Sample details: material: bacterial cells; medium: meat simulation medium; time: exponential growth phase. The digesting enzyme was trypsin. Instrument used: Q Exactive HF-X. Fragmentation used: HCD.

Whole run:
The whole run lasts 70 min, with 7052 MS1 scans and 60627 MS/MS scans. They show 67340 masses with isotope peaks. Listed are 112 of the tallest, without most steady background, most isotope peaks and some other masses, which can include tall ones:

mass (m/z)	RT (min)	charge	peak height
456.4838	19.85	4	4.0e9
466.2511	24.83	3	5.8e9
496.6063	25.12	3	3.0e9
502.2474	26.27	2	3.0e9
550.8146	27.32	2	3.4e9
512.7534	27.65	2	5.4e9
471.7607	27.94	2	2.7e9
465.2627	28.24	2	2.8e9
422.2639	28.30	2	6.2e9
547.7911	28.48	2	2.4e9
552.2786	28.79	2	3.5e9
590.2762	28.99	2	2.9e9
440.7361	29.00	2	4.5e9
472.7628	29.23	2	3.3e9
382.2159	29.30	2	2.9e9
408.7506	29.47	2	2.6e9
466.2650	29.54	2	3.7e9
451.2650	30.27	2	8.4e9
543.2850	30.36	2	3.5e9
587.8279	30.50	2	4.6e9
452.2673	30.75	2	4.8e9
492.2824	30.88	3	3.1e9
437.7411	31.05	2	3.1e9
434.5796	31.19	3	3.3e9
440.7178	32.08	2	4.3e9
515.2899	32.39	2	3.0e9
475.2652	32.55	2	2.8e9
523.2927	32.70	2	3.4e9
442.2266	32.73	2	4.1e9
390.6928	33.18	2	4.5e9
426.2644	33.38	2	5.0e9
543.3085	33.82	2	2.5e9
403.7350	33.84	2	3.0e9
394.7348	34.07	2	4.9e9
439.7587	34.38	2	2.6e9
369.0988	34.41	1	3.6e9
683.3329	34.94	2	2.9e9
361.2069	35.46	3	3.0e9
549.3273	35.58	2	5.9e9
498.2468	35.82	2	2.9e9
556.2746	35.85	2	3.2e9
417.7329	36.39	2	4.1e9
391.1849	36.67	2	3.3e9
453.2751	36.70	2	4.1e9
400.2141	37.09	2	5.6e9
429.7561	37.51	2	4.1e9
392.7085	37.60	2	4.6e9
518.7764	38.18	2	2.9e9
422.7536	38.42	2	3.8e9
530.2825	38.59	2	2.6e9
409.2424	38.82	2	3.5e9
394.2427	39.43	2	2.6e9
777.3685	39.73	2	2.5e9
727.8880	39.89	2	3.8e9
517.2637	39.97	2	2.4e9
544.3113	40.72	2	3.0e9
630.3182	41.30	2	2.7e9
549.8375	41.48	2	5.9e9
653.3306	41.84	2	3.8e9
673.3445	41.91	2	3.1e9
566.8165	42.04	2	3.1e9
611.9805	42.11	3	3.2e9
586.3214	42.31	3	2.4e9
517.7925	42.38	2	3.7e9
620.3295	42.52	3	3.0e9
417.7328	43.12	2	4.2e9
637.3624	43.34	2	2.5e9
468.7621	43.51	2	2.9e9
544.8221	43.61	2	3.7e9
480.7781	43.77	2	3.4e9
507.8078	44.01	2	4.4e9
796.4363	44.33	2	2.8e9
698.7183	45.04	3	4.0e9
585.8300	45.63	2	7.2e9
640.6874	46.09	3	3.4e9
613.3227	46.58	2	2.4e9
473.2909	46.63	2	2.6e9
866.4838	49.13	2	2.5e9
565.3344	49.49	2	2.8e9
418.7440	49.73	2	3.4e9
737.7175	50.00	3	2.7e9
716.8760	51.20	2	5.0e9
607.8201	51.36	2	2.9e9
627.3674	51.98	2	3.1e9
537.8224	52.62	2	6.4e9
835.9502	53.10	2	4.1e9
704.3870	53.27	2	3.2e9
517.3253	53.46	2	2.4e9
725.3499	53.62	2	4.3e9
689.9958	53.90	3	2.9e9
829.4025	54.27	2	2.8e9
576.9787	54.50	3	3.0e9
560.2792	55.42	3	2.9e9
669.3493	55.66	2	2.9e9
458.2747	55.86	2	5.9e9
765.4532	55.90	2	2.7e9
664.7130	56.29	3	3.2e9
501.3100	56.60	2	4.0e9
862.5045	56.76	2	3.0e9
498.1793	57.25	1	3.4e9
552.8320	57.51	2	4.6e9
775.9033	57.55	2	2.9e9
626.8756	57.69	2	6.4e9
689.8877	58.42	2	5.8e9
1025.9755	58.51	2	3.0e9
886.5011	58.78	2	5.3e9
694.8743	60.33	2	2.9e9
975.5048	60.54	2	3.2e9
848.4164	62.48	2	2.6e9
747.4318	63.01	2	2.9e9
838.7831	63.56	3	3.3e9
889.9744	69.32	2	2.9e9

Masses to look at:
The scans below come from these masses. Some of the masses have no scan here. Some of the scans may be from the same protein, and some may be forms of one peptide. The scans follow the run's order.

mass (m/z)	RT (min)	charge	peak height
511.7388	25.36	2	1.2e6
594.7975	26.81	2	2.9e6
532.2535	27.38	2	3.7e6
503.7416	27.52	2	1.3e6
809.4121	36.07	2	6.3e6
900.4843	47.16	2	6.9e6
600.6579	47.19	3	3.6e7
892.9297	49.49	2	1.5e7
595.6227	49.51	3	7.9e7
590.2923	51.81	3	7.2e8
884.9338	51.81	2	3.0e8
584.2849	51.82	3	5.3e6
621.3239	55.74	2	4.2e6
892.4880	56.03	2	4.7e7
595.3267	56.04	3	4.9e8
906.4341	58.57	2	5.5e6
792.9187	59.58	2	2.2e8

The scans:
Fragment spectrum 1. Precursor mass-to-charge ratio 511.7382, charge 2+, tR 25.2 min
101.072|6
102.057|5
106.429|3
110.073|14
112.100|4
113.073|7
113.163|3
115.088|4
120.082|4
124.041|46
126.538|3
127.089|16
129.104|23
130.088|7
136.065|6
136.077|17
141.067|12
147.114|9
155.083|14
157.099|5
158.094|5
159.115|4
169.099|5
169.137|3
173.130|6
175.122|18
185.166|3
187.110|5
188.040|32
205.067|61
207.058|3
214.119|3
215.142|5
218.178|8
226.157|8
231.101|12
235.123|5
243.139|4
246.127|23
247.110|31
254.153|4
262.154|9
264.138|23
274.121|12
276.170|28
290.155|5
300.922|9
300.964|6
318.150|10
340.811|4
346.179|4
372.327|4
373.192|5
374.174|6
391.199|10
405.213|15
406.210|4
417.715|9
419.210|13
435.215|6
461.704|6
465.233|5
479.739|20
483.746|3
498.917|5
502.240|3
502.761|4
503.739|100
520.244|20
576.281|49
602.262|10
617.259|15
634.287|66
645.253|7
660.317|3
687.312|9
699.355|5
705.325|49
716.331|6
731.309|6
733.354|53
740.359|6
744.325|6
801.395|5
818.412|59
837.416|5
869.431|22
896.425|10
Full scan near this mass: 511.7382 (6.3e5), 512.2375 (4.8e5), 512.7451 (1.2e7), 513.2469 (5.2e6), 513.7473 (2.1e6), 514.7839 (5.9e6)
Marked peaks: 205.067 [b2], 818.412 [y7], 576.281 [y5], 705.325 [y6], 479.739 [p-CH4SO++], 175.122 [y1], 141.067 [b2-CH4SO], 391.199 [y3], 318.150 [b3], 262.154 [y2], 687.312 [y6-H2O], 101.072 [immonium Q], 374.174 [y3-NH3], 102.057 [immonium E], 158.094 [y1-NH3], 290.155 [a3], 373.192 [y3-H2O], 254.153 [b3-CH4SO]
Shortlist:
* GM[+15.9949]IEGQESR [near certain, 99%]
Source protein: Elongation factor G (fusA, A0AB35FZQ1)

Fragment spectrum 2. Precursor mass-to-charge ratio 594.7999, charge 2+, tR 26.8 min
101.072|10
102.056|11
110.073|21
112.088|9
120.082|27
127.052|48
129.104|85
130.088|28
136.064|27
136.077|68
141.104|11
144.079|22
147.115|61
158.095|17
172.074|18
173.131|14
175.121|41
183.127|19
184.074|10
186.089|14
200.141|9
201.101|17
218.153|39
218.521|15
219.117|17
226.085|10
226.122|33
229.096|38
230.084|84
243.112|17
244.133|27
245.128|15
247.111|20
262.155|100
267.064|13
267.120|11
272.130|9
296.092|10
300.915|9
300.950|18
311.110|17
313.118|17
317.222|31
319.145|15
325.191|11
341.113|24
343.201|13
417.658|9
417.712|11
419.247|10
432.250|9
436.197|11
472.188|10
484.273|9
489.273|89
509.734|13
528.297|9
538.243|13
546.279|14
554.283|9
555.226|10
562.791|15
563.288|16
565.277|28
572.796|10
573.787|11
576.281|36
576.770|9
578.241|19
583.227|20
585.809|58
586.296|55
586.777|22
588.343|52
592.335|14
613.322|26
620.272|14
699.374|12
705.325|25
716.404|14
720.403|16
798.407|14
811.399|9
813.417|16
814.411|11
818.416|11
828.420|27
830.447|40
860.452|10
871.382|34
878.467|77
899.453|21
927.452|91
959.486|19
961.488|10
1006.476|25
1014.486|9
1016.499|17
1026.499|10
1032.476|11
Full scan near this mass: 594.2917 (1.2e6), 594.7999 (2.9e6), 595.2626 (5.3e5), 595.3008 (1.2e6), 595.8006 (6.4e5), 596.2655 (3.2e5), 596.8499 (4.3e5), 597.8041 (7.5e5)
Compared with scan 1, the neutral mass is about 166.12 Da heavier. Shared peaks include scan 1's y1, y2, y5, y6 and y7. Moved by the same mass: scan 1's b3 to 484.273 (b4 here).
Marked peaks: 262.155 [y2], 927.452 [b8], 175.121 [y1], 576.281 [y5], 613.322 [b5], 1006.476 [y9], 705.325 [y6], 899.453 [a8], 183.127 [b1], 158.095 [y1-NH3], 245.128 [y2-NH3], 798.407 [b7], 818.416 [y7], 102.056 [immonium E], 101.072 [immonium Q], 112.088 [immonium R-NH3], 1014.486 [b9], 484.273 [b4]
Shortlist:
* [+26.0157]-RGMIEGQESR [very likely, 85%]
Source protein: Elongation factor G (fusA, A0AB35FZQ1)

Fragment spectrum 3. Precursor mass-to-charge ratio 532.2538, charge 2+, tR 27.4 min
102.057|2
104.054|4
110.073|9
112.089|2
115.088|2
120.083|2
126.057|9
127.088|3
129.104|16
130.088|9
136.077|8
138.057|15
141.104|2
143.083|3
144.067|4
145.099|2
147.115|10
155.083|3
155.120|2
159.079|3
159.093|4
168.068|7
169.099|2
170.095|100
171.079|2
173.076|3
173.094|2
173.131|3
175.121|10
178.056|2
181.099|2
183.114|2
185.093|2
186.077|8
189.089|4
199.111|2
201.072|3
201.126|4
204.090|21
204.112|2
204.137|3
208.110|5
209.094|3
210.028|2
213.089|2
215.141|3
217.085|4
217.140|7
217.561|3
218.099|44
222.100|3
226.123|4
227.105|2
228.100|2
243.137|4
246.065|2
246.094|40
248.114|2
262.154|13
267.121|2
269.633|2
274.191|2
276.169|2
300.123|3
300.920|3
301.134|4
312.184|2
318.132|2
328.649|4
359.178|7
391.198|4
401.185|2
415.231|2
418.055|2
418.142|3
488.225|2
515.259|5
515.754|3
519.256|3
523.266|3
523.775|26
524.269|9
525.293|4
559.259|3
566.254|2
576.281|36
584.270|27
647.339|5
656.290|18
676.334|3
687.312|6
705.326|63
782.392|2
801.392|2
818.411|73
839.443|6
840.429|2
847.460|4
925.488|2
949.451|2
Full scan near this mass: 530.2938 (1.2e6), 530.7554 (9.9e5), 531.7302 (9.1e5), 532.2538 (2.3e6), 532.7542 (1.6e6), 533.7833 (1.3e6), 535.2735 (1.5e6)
Relative to scan 1, the neutral mass is about 41.03 Da heavier. Recurring here: scan 1's y1, y2, y3, y5, y6 and y7. Shifted by that mass: that scan's b2 to 246.094, b3 to 359.178.
Marked peaks: 818.411 [y7], 705.326 [y6], 218.099 [a2], 246.094 [b2], 576.281 [y5], 262.154 [y2], 175.121 [y1], 359.178 [b3], 687.312 [y6-H2O], 104.054 [immonium M], 391.198 [y3], 559.259 [y5-NH3], 519.256 [y4], 949.451 [y8], 112.089 [immonium R-NH3], 102.057 [immonium E], 488.225 [b4], 801.392 [y7-NH3]
Shortlist:
* [+57.0215]-GMIEGQESR [very likely, 85%]
Source protein: Elongation factor G (fusA, A0AB35FZQ1)

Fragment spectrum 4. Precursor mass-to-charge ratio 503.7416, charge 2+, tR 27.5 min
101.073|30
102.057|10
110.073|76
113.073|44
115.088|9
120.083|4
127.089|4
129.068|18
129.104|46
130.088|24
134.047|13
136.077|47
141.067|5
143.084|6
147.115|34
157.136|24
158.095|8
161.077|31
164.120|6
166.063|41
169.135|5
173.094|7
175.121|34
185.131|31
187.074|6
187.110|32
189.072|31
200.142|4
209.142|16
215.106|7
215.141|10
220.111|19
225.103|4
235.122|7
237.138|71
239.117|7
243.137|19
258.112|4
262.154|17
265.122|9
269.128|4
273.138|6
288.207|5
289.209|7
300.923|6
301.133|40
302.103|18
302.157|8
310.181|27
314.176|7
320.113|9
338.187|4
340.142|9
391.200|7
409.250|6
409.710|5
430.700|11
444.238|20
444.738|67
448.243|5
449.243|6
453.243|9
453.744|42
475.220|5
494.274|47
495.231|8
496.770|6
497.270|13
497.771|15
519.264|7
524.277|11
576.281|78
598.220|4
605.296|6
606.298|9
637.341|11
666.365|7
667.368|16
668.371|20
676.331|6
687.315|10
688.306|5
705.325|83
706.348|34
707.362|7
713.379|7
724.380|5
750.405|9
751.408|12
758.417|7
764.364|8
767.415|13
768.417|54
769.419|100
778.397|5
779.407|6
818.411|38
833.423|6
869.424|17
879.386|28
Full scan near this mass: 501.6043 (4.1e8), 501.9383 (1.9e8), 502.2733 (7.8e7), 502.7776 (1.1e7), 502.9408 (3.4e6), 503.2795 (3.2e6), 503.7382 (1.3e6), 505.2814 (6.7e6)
Relative to scan 1, the neutral mass is about 15.99 Da lighter. Recurring here: that scan's y1, y2, y3, y5, y6 and y7. Moved by the same mass: scan 1's b2 to 189.072, b3 to 302.157.
Marked peaks: 705.325 [y6], 576.281 [y5], 818.411 [y7], 175.121 [y1], 189.072 [b2], 161.077 [a2], 101.073 [immonium Q], 262.154 [y2], 687.315 [y6-H2O], 102.057 [immonium E], 302.157 [b3], 495.231 [p-NH3++], 158.095 [y1-NH3], 391.200 [y3], 519.264 [y4], 409.710 [y7++]
Shortlist:
* GMIEGQESR [near certain, 99%]
Source protein: Elongation factor G (fusA, A0AB35FZQ1)

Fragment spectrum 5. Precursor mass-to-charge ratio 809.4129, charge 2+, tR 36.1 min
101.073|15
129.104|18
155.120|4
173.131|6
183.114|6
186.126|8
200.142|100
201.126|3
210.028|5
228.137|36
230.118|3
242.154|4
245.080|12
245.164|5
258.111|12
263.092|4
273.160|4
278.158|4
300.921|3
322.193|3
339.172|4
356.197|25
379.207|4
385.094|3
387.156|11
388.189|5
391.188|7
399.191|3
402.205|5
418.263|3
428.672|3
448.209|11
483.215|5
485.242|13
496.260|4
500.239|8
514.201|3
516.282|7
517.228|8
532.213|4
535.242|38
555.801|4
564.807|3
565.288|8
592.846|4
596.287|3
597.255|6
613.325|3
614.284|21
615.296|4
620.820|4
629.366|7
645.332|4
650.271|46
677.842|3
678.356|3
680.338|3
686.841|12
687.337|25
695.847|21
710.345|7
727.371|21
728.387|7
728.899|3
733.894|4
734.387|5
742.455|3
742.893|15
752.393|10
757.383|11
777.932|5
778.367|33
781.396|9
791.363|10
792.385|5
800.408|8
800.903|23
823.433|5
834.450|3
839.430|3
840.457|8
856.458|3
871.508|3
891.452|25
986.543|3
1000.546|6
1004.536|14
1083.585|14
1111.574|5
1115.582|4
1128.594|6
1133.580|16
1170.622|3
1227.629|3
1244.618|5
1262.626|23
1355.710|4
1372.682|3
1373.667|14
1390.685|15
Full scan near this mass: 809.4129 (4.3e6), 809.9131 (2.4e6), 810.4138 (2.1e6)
Marked peaks: 200.142 [a2], 650.271 [y6], 535.242 [y5], 228.137 [b2], 778.367 [y7], 687.337 [y12-NH3++], 891.452 [y8], 356.197 [b3], 800.903 [p-NH3++], 1262.626 [y11], 614.284 [b5], 727.371 [b6], 695.847 [y12++], 1133.580 [y10], 1390.685 [y12], 742.893 [b13++], 101.073 [immonium Q], 1083.585 [b9], 1373.667 [y12-NH3], 1004.536 [y9], 485.242 [b4], 686.841 [y12-H2O++], 245.080 [y2-H2O], 258.111 [int QE], 387.156 [int QEE], 448.209 [y4], 752.393 [y13++], 840.457 [b7], 186.126 [int GK], 500.239 [int IQEE], 517.228 [y5-H2O], 800.408 [p-H2O++], 391.188 [y3], 710.345 [b6-NH3], 597.255 [b5-NH3], 388.189 [int KN[+0.9840]SG], 1244.618 [y11-H2O], 823.433 [b7-NH3], 402.205 [int SGKE], 263.092 [y2], 273.160 [int SGK], 339.172 [b3-NH3], 733.894 [b13-H2O++], 242.154 [int IQ], 1115.582 [y10-H2O], 1170.622 [b10], 230.118 [int QE-CO], 1372.682 [y12-H2O], 1227.629 [b11]
Shortlist:
* NIQEEIIKN[+0.9840]SGKED [near certain, 99%]
Source protein: Elongation factor G (fusA, A0AB35FZQ1)

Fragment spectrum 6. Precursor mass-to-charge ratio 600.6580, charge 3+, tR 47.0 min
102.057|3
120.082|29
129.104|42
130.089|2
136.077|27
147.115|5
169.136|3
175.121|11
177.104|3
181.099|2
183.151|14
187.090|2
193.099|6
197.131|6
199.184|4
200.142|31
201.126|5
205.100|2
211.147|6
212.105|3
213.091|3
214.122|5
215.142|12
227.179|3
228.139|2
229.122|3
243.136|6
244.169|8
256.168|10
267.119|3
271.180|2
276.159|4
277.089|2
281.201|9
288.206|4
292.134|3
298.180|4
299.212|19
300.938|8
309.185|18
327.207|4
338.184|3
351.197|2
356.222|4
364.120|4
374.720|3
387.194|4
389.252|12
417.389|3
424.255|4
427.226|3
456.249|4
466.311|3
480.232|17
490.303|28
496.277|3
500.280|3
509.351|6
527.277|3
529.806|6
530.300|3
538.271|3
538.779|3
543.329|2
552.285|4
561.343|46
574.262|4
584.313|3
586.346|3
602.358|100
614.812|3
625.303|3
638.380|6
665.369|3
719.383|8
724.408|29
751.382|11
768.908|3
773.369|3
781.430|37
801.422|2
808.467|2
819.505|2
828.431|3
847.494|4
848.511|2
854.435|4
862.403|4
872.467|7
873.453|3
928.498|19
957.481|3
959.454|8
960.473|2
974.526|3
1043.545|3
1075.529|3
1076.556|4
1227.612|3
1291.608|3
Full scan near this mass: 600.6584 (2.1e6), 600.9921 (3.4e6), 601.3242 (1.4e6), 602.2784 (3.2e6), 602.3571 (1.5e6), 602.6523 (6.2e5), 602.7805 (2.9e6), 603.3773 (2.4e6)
Marked peaks: 561.343 [y5], 781.430 [y7], 200.142 [b2], 120.082 [immonium F], 724.408 [y6], 490.303 [y4], 136.077 [immonium Y], 928.498 [y8], 299.212 [b3], 183.151 [int PL-CO], 215.142 [int TL], 389.252 [y3], 175.121 [y1], 751.382 [y13++], 281.201 [b3-H2O], 719.383 [y13-CH4SO++], 872.467 [b8], 197.131 [int VP], 211.147 [int PL], 509.351 [b5], 201.126 [int LS], 574.262 [int PLSEM[+15.9949]], 364.120 [int SEM[+15.9949]], 298.180 [int PLS], 1076.556 [b10], 288.206 [y2], 1291.608 [y11], 1227.612 [y11-CH4SO], 427.226 [int PLSE], 1075.529 [y9], 538.779 [b10++], 538.271 [y9++], 292.134 [int GYA], 169.136 [int VP-CO], 102.057 [immonium E], 177.104 [int FG-CO], 205.100 [int FG], 543.329 [y5-H2O], 277.089 [int EM[+15.9949]], 808.467 [b8-CH4SO], 271.180 [y2-NH3]
Shortlist:
* AKVPLSEM[+15.9949]FGYATTLR [near certain, 99%]
Source protein: Elongation factor G (fusA, A0AB35FZQ1)

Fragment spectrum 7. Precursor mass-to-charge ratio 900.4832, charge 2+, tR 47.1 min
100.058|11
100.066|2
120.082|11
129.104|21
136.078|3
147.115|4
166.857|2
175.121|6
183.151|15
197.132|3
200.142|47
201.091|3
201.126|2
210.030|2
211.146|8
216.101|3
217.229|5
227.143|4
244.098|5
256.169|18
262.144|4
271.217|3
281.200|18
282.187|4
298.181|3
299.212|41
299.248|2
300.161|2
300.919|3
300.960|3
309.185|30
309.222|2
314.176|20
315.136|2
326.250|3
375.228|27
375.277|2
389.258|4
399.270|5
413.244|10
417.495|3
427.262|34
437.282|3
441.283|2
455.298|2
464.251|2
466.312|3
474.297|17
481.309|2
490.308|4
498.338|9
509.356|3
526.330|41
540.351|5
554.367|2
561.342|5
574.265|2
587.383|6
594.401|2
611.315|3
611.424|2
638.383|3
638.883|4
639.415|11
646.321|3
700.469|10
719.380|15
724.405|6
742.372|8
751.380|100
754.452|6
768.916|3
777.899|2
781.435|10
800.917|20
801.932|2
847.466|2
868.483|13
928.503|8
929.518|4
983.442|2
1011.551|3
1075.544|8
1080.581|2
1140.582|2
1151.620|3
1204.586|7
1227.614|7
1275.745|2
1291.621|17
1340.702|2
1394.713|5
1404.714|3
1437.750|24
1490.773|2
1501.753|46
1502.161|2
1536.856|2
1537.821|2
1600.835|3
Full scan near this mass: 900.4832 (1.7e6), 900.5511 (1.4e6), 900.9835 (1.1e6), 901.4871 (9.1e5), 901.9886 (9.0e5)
The same neutral mass as scan 6, at another charge and at about the same time. The peaks in common include scan 6's y4, y5, y6, y7, y8, y9, y11 and y13++.
Marked peaks: 751.380 [y13++], 200.142 [b2], 1501.753 [y13], 299.212 [b3], 1437.750 [y13-CH4SO], 800.917 [y14++], 281.200 [b3-H2O], 1291.621 [y11], 719.380 [y13-CH4SO++], 183.151 [int PL-CO], 868.483 [p-CH4SO++], 120.082 [immonium F], 781.435 [y7], 211.146 [int PL], 928.503 [y8], 1075.544 [y9], 742.372 [y13-H2O++], 1227.614 [y11-CH4SO], 1204.586 [y10], 724.405 [y6], 175.121 [y1], 561.342 [y5], 1394.713 [b13-NH3], 282.187 [b3-NH3], 490.308 [y4], 389.258 [y3], 1404.714 [y12], 298.181 [int PLS], 271.217 [a3], 136.078 [immonium Y], 1600.835 [y14], 611.315 [b11-H2O++], 768.916 [y14-CH4SO++], 509.356 [b5], 646.321 [y11++], 197.132 [int VP], 574.265 [int PLSEM[+15.9949]], 1340.702 [y12-CH4SO], 1140.582 [y10-CH4SO], 201.126 [int LS]
Shortlist:
* AKVPLSEM[+15.9949]FGYATTLR [near certain, 99%]
Source protein: Elongation factor G (fusA, A0AB35FZQ1)

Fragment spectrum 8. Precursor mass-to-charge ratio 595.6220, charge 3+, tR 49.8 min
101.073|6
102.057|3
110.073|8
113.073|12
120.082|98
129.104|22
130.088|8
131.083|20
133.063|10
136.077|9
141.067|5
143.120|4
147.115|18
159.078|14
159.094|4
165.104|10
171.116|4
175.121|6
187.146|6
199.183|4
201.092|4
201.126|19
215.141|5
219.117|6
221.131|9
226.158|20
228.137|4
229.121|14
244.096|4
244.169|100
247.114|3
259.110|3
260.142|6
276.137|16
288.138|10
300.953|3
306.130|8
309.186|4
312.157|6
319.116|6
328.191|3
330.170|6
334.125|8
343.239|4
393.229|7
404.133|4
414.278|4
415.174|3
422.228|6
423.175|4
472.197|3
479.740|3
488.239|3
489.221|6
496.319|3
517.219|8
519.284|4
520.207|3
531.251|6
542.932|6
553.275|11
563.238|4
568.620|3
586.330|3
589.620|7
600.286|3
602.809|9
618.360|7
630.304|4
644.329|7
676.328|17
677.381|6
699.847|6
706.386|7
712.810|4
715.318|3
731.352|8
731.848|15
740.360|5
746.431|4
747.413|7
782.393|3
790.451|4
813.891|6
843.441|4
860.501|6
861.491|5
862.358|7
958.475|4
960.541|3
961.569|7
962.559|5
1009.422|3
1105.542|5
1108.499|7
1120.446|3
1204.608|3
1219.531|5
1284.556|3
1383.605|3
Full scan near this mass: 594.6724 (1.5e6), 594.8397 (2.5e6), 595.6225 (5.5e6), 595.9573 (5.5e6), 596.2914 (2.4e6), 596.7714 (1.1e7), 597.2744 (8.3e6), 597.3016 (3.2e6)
Marked peaks: 244.169 [y2], 120.082 [immonium F], 129.104 [y1-H2O], 131.083 [a2], 226.158 [y2-H2O], 147.115 [y1], 676.328 [y11++], 276.137 [int FQ], 731.848 [y12-NH3++], 159.078 [b2], 553.275 [y9++], 288.138 [b3-H2O], 602.809 [y10++], 136.077 [immonium Y], 731.352 [y12-H2O++], 130.088 [y1-NH3], 110.073 [immonium H], 644.329 [y11-CH4SO++], 706.386 [y6], 589.620 [p-H2O+++], 101.073 [immonium Q], 422.228 [y7++], 219.117 [int M[+15.9949]V-CO], 542.932 [y13+++], 813.891 [y13++], 1105.542 [y9], 740.360 [y12++], 141.067 [b2-H2O], 423.175 [int FQM[+15.9949]], 171.116 [int AV], 958.475 [y8], 712.810 [b12-H2O++], 143.120 [int AV-CO], 414.278 [y4], 343.239 [y3], 563.238 [b5-H2O], 843.441 [y7], 479.740 [y8++], 102.057 [immonium E], 247.114 [int M[+15.9949]V], 1204.608 [y10]
Shortlist:
* GTFQM[+15.9949]VFDHYEAVPK [near certain, 99%]
Source protein: Elongation factor G (fusA, A0AB35FZQ1)

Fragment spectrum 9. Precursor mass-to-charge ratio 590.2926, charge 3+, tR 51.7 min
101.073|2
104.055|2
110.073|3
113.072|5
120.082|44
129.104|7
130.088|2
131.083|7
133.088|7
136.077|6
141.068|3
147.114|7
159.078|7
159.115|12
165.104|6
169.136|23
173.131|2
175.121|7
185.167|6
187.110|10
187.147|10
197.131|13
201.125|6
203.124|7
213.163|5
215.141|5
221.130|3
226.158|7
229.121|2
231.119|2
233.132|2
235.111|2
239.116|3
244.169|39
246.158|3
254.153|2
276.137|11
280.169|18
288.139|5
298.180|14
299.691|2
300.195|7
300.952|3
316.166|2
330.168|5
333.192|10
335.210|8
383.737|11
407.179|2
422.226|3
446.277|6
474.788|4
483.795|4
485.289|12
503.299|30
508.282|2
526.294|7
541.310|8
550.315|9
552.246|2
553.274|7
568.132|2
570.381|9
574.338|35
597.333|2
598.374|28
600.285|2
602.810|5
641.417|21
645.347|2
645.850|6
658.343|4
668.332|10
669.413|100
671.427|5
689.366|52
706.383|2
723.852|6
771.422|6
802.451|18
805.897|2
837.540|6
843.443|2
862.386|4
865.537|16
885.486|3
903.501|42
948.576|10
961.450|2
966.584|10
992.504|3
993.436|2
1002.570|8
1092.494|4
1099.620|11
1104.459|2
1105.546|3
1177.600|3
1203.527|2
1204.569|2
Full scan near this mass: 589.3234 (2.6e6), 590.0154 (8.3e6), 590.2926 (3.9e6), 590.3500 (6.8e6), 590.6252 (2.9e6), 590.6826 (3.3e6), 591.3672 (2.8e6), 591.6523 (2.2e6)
Against scan 8, the neutral mass is about 15.99 Da lighter. The peaks in common include scan 8's y1, y2, y6, y7, y7++, y9, y9++ and y10++. Moved by the same mass, divided by the ion's charge: scan 8's y11++ to 668.332, y13++ to 805.897.
Marked peaks: 689.366 [y6-NH3], 120.082 [immonium F], 244.169 [y2], 668.332 [y11++], 131.083 [a2], 147.114 [y1], 226.158 [y2-H2O], 526.294 [y5-NH3], 553.274 [y9++], 129.104 [y1-H2O], 159.078 [b2], 723.852 [y12-NH3++], 136.077 [immonium Y], 602.810 [y10++], 288.139 [b3-H2O], 422.226 [y7++], 1105.546 [y9], 141.068 [b2-H2O], 110.073 [immonium H], 104.055 [immonium M], 706.383 [y6], 130.088 [y1-NH3], 805.897 [y13++], 843.443 [y7], 101.073 [immonium Q]
Shortlist:
* GTFQMVFDHYEAVPK [near certain, 99%]
Source protein: Elongation factor G (fusA, A0AB35FZQ1)
Likely interfering peptide: RASLGLAPVTLDAGLSAR, 3+, precursor 590.02. Ions: 175.121 [y1], 246.158 [y2], 333.192 [y3], 446.277 [y4], 485.289 [b5], 503.299 [y5], 574.338 [y6], 598.374 [b6], 669.413 [b7], 802.451 [y8], 865.537 [b9], 903.501 [y9], 966.584 [b10], 1002.570 [y10], 1099.620 [y11]

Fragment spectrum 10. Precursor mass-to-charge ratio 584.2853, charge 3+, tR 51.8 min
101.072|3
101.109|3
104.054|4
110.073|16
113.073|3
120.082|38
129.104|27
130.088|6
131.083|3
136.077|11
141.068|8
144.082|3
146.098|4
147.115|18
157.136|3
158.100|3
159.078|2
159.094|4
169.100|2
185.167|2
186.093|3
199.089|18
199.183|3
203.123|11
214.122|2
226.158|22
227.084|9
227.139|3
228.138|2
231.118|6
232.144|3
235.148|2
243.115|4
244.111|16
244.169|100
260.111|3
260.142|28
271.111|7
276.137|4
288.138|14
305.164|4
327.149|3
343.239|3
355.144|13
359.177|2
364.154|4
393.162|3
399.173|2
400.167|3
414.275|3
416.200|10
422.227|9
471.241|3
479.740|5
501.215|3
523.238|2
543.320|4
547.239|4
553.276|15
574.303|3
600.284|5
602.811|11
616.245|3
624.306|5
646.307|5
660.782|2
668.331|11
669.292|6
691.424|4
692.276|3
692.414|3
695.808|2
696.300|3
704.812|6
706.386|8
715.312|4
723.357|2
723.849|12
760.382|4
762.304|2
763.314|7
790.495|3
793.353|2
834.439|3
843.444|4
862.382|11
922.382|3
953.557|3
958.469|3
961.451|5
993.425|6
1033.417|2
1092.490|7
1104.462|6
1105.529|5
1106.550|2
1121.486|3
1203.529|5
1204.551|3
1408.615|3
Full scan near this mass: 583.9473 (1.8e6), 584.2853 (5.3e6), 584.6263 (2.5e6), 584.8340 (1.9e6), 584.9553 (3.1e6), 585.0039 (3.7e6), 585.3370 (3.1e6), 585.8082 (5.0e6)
Against scan 9, the neutral mass is about 18.02 Da lighter. Recurring here: scan 9's y1, y2, y6, y7, y7++, y9++, y10++ and y11++.
Marked peaks: 244.169 [y2], 120.082 [immonium F], 260.142 [a3], 129.104 [y1-H2O], 226.158 [y2-H2O], 147.115 [y1], 110.073 [immonium H], 553.276 [y9++], 288.138 [b3], 723.849 [y12-NH3++], 668.331 [y11++], 136.077 [immonium Y], 602.811 [y10++], 416.200 [b4], 422.227 [y7++], 141.068 [b2], 706.386 [y6], 130.088 [y1-NH3], 704.812 [b12++], 231.118 [int T[-18.0106]F], 669.292 [b11++], 479.740 [y8++], 646.307 [b6], 547.239 [b5], 543.320 [y5], 104.054 [immonium M], 364.154 [int YEA], 276.137 [int FQ], 843.444 [y7], 958.469 [y8], 400.167 [int FDH], 101.109 [immonium K], 101.072 [immonium Q], 414.275 [y4], 113.073 [a2], 1408.615 [b12], 501.215 [int HYEA], 696.300 [b12-NH3++], 260.111 [int QM], 343.239 [y3], 227.139 [y2-NH3], 695.808 [b12-H2O++], 523.238 [b9++], 399.173 [b4-NH3], 660.782 [b11-NH3++], 359.177 [int T[-18.0106]FQ], 723.357 [y12-H2O++]
Shortlist:
* GT[-18.0106]FQMVFDHYEAVPK [toss-up, 50%]
Source protein: Elongation factor G (fusA, A0AB35FZQ1), if the peptide is right

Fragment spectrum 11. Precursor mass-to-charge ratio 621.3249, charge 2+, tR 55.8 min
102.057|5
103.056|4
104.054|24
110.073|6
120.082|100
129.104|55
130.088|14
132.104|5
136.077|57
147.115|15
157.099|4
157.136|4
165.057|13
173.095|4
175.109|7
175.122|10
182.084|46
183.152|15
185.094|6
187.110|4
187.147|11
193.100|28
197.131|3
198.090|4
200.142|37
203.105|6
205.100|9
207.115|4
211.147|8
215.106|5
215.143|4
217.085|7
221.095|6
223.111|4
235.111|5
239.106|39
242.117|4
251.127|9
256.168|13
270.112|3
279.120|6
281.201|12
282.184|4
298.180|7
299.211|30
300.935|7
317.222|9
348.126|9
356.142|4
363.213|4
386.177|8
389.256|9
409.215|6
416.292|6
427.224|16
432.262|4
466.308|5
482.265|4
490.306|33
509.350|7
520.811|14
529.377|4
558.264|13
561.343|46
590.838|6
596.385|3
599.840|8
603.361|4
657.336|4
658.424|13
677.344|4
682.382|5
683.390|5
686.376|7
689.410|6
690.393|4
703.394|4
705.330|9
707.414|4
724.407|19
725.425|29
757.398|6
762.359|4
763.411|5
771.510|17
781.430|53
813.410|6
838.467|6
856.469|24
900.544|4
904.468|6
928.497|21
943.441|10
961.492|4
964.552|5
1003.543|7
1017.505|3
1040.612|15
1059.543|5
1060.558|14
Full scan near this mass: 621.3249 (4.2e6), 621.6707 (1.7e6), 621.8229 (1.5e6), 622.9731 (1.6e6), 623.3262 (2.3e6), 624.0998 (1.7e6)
Compared with scan 7, the neutral mass is about 558.32 Da lighter. Shared peaks include that scan's b2, b3 and b5. Moved by the same mass: that scan's y13 to 943.441 (y8 here).
Marked peaks: 120.082 [immonium F], 136.077 [immonium Y], 182.084 [y1], 239.106 [y2], 200.142 [b2], 299.211 [b3], 725.425 [b7], 104.054 [immonium M], 856.469 [b8], 427.224 [int PLSE], 1060.558 [b10], 558.264 [int PLSEM], 281.201 [b3-H2O], 943.441 [y8], 348.126 [int SEM], 386.177 [y3], 298.180 [int PLS], 1003.543 [b9], 509.350 [b5], 221.095 [y2-H2O], 838.467 [b8-H2O], 102.057 [immonium E], 707.414 [b7-H2O], 363.213 [b7++], 282.184 [b3-NH3], 596.385 [b6]
Shortlist:
* AKVPLSEMFGY [near certain, 99%]
Source protein: Elongation factor G (fusA, A0AB35FZQ1)

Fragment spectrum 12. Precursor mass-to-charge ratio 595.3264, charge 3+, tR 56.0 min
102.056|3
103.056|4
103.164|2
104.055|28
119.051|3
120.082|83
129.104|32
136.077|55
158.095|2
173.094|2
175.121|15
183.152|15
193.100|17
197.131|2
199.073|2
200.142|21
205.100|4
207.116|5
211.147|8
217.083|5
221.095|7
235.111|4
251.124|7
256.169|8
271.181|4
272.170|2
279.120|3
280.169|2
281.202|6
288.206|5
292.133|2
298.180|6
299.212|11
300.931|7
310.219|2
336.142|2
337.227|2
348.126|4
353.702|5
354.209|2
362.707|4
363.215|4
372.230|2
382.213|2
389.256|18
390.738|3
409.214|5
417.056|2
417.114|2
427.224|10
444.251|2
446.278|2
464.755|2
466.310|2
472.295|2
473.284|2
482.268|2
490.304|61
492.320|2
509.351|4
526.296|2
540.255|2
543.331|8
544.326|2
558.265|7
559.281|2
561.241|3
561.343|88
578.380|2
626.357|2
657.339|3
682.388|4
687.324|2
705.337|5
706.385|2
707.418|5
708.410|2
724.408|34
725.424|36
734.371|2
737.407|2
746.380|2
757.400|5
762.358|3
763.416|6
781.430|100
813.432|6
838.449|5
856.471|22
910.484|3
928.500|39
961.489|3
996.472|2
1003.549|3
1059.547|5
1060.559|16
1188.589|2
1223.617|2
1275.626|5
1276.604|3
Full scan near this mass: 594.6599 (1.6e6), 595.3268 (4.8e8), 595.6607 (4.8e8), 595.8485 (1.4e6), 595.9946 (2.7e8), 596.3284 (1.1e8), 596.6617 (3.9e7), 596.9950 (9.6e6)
Compared with scan 7, the neutral mass is about 15.99 Da lighter. The peaks in common include scan 7's b5, y1, y3, y4, y5, y6, y7 and y8. Shifted by that mass: scan 7's y9 to 1059.547, y10 to 1188.589, y11 to 1275.626.
Marked peaks: 781.430 [y7], 561.343 [y5], 120.082 [immonium F], 490.304 [y4], 136.077 [immonium Y], 928.500 [y8], 725.424 [b7], 724.408 [y6], 104.055 [immonium M], 856.471 [b8], 200.142 [b2], 389.256 [y3], 193.100 [int GY-CO], 1060.559 [b10], 183.152 [int PL-CO], 175.121 [y1], 299.212 [b3], 427.224 [int PLSE], 211.147 [int PL], 543.331 [y5-H2O], 221.095 [int GY], 558.265 [int PLSEM], 251.124 [int MF-CO], 281.202 [b3-H2O], 763.416 [y7-H2O], 298.180 [int PLS], 288.206 [y2], 707.418 [b7-H2O], 1059.547 [y9], 207.116 [int YA-CO], 1275.626 [y11], 217.083 [int SE], 705.337 [int PLSEMF], 353.702 [y6-H2O++], 235.111 [int YA], 348.126 [int SEM], 205.100 [int FG], 509.351 [b5], 362.707 [y6++], 363.215 [b7++], 271.181 [y2-NH3], 910.484 [y8-H2O], 102.056 [immonium E], 279.120 [int MF], 1003.549 [b9], 382.213 [y7-H2O++], 354.209 [b7-H2O++], 280.169 [int PLS-H2O], 372.230 [y3-NH3], 464.755 [y8++], 173.094 [int AT], 310.219 [int VPL], 1223.617 [b11], 472.295 [y4-H2O], 708.410 [b7-NH3], 1188.589 [y10], 292.133 [int GYA], 199.073 [int SE-H2O], 492.320 [b5-NH3], 734.371 [y13-H2O++], 336.142 [int MFG], 197.131 [int VP], 158.095 [y1-NH3], 473.284 [y4-NH3], 272.170 [y5-H2O++], 578.380 [b6-H2O]
Shortlist:
* AKVPLSEMFGYATTLR [near certain, 99%]
Source protein: Elongation factor G (fusA, A0AB35FZQ1)

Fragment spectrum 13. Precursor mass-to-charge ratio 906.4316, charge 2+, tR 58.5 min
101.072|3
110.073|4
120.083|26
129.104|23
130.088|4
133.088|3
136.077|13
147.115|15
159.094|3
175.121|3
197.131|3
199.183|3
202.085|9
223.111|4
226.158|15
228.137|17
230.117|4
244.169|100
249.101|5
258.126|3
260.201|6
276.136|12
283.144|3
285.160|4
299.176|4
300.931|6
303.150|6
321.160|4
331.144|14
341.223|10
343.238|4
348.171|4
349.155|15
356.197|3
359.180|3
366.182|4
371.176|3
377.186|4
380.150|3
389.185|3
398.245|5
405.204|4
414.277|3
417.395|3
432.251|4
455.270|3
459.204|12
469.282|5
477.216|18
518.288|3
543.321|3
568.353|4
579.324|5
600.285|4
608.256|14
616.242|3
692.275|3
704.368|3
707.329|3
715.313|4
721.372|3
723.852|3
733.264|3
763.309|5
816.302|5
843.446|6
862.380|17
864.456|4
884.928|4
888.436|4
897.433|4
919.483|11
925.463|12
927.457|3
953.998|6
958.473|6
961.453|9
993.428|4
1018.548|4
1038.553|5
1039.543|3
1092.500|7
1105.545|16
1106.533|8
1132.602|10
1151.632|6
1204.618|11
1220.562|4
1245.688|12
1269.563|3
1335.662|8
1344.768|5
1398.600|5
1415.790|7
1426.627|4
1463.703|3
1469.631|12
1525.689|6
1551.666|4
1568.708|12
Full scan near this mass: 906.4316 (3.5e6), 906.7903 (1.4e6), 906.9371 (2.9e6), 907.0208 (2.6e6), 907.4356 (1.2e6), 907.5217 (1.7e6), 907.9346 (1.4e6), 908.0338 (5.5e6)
Against scan 9, the neutral mass is about 42.99 Da heavier. Recurring here: scan 9's y1, y2, y7 and y9.
Marked peaks: 244.169 [y2], 120.083 [immonium F], 129.104 [y1-H2O], 477.216 [b4], 1105.545 [y9], 147.115 [y1], 349.155 [b3], 226.158 [y2-H2O], 331.144 [b3-H2O], 608.256 [b5], 136.077 [immonium Y], 1568.708 [b13], 276.136 [int FQ], 459.204 [b4-H2O], 1469.631 [b12], 1204.618 [y10], 202.085 [b2], 1335.662 [y11], 958.473 [y8], 843.446 [y7], 1398.600 [b11], 1551.666 [b13-NH3], 897.433 [p-H2O++], 343.238 [y3], 130.088 [y1-NH3], 110.073 [immonium H], 321.160 [a3], 377.186 [int TFQ], 101.072 [immonium Q], 707.329 [b6], 414.277 [y4], 359.180 [int QMV], 197.131 [int VP], 1463.703 [y12], 1269.563 [b10], 723.852 [y12-NH3++], 543.321 [y5]
Shortlist:
* [+43.0058]-GTFQMVFDHYEAVPK [very likely, 85%]
Source protein: Elongation factor G (fusA, A0AB35FZQ1)

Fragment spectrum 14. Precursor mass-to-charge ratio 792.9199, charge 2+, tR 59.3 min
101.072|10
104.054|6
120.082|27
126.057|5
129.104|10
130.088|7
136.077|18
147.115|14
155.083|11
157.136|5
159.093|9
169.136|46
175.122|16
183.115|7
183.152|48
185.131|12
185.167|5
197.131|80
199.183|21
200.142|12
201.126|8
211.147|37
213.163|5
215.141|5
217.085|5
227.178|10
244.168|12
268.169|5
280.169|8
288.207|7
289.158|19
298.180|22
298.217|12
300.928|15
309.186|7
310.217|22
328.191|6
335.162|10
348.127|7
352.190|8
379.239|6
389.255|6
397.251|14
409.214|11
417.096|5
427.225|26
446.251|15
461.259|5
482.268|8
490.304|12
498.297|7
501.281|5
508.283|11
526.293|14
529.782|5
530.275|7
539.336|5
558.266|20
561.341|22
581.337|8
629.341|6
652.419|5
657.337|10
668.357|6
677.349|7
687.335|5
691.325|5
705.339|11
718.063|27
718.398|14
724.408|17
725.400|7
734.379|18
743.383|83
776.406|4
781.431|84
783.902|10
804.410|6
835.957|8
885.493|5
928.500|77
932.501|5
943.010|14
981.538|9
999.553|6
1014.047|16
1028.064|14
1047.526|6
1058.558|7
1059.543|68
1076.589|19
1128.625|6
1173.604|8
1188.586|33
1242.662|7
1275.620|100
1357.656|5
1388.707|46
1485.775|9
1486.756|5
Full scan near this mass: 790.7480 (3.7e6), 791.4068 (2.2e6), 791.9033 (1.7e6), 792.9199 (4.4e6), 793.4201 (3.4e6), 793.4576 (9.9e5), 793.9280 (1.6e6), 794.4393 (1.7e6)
Compared with scan 12, this peptide measures about 199.13 Da lighter. The peaks in common include scan 12's y4, y5, y6, y7, y8, y9, y10 and y11. Moved by the same mass: scan 12's b5 to 310.217 (b3 here), b7 to 526.293 (b5 here), b8 to 657.337 (b6 here), b9 to 804.410 (b7 here).
Marked peaks: 1275.620 [y11], 781.431 [y7], 743.383 [y13++], 197.131 [b2], 928.500 [y8], 1059.543 [y9], 183.152 [int PL-CO], 1388.707 [y12], 169.136 [a2], 211.147 [int PL], 1188.586 [y10], 120.082 [immonium F], 427.225 [int PLSE], 298.180 [int PLS], 310.217 [b3], 561.341 [y5], 558.266 [int PLSEM], 136.077 [immonium Y], 734.379 [y13-H2O++], 724.408 [y6], 175.122 [y1], 526.293 [b5], 397.251 [b4], 490.304 [y4], 508.283 [b5-H2O], 705.339 [int PLSEMF], 657.337 [b6], 201.126 [int LS], 280.169 [int PLS-H2O], 498.297 [a5], 348.127 [int SEM], 530.275 [y9++], 183.115 [int LS-H2O], 288.207 [y2], 379.239 [b4-H2O], 104.054 [immonium M], 629.341 [a6], 389.255 [y3], 804.410 [b7], 215.141 [int TL], 217.085 [int SE], 776.406 [a7]
Shortlist:
* VPLSEMFGYATTLR [near certain, 99%]
Source protein: Elongation factor G (fusA, A0AB35FZQ1)

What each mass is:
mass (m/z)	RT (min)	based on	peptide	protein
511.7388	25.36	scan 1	GM[+15.9949]IEGQESR	fusA
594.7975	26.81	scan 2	[+26.0157]-RGMIEGQESR	fusA
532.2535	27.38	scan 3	[+57.0215]-GMIEGQESR	fusA
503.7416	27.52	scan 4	GMIEGQESR	fusA
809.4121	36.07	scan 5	NIQEEIIKN[+0.9840]SGKED	fusA
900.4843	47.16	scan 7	AKVPLSEM[+15.9949]FGYATTLR	fusA
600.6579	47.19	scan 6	AKVPLSEM[+15.9949]FGYATTLR	fusA
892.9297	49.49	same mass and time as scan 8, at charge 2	GTFQM[+15.9949]VFDHYEAVPK	fusA
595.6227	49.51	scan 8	GTFQM[+15.9949]VFDHYEAVPK	fusA
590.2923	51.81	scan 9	GTFQMVFDHYEAVPK	fusA
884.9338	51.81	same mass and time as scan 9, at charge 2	GTFQMVFDHYEAVPK	fusA
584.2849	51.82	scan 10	GT[-18.0106]FQMVFDHYEAVPK (uncertain)	fusA, if the peptide is right
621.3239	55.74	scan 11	AKVPLSEMFGY	fusA
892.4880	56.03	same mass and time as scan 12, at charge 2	AKVPLSEMFGYATTLR	fusA
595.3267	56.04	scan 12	AKVPLSEMFGYATTLR	fusA
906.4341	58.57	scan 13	[+43.0058]-GTFQMVFDHYEAVPK	fusA
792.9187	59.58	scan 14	VPLSEMFGYATTLR	fusA

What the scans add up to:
- Scans 1, 2, 3, 4, 5, 6, 7, 8, 9, 11, 12, 13 and 14: 7 peptides of Elongation factor G (fusA, A0AB35FZQ1). These scans cover residues 636-645, 653-668 and 675-703 of its 703 residues. Scan 10 may belong here too.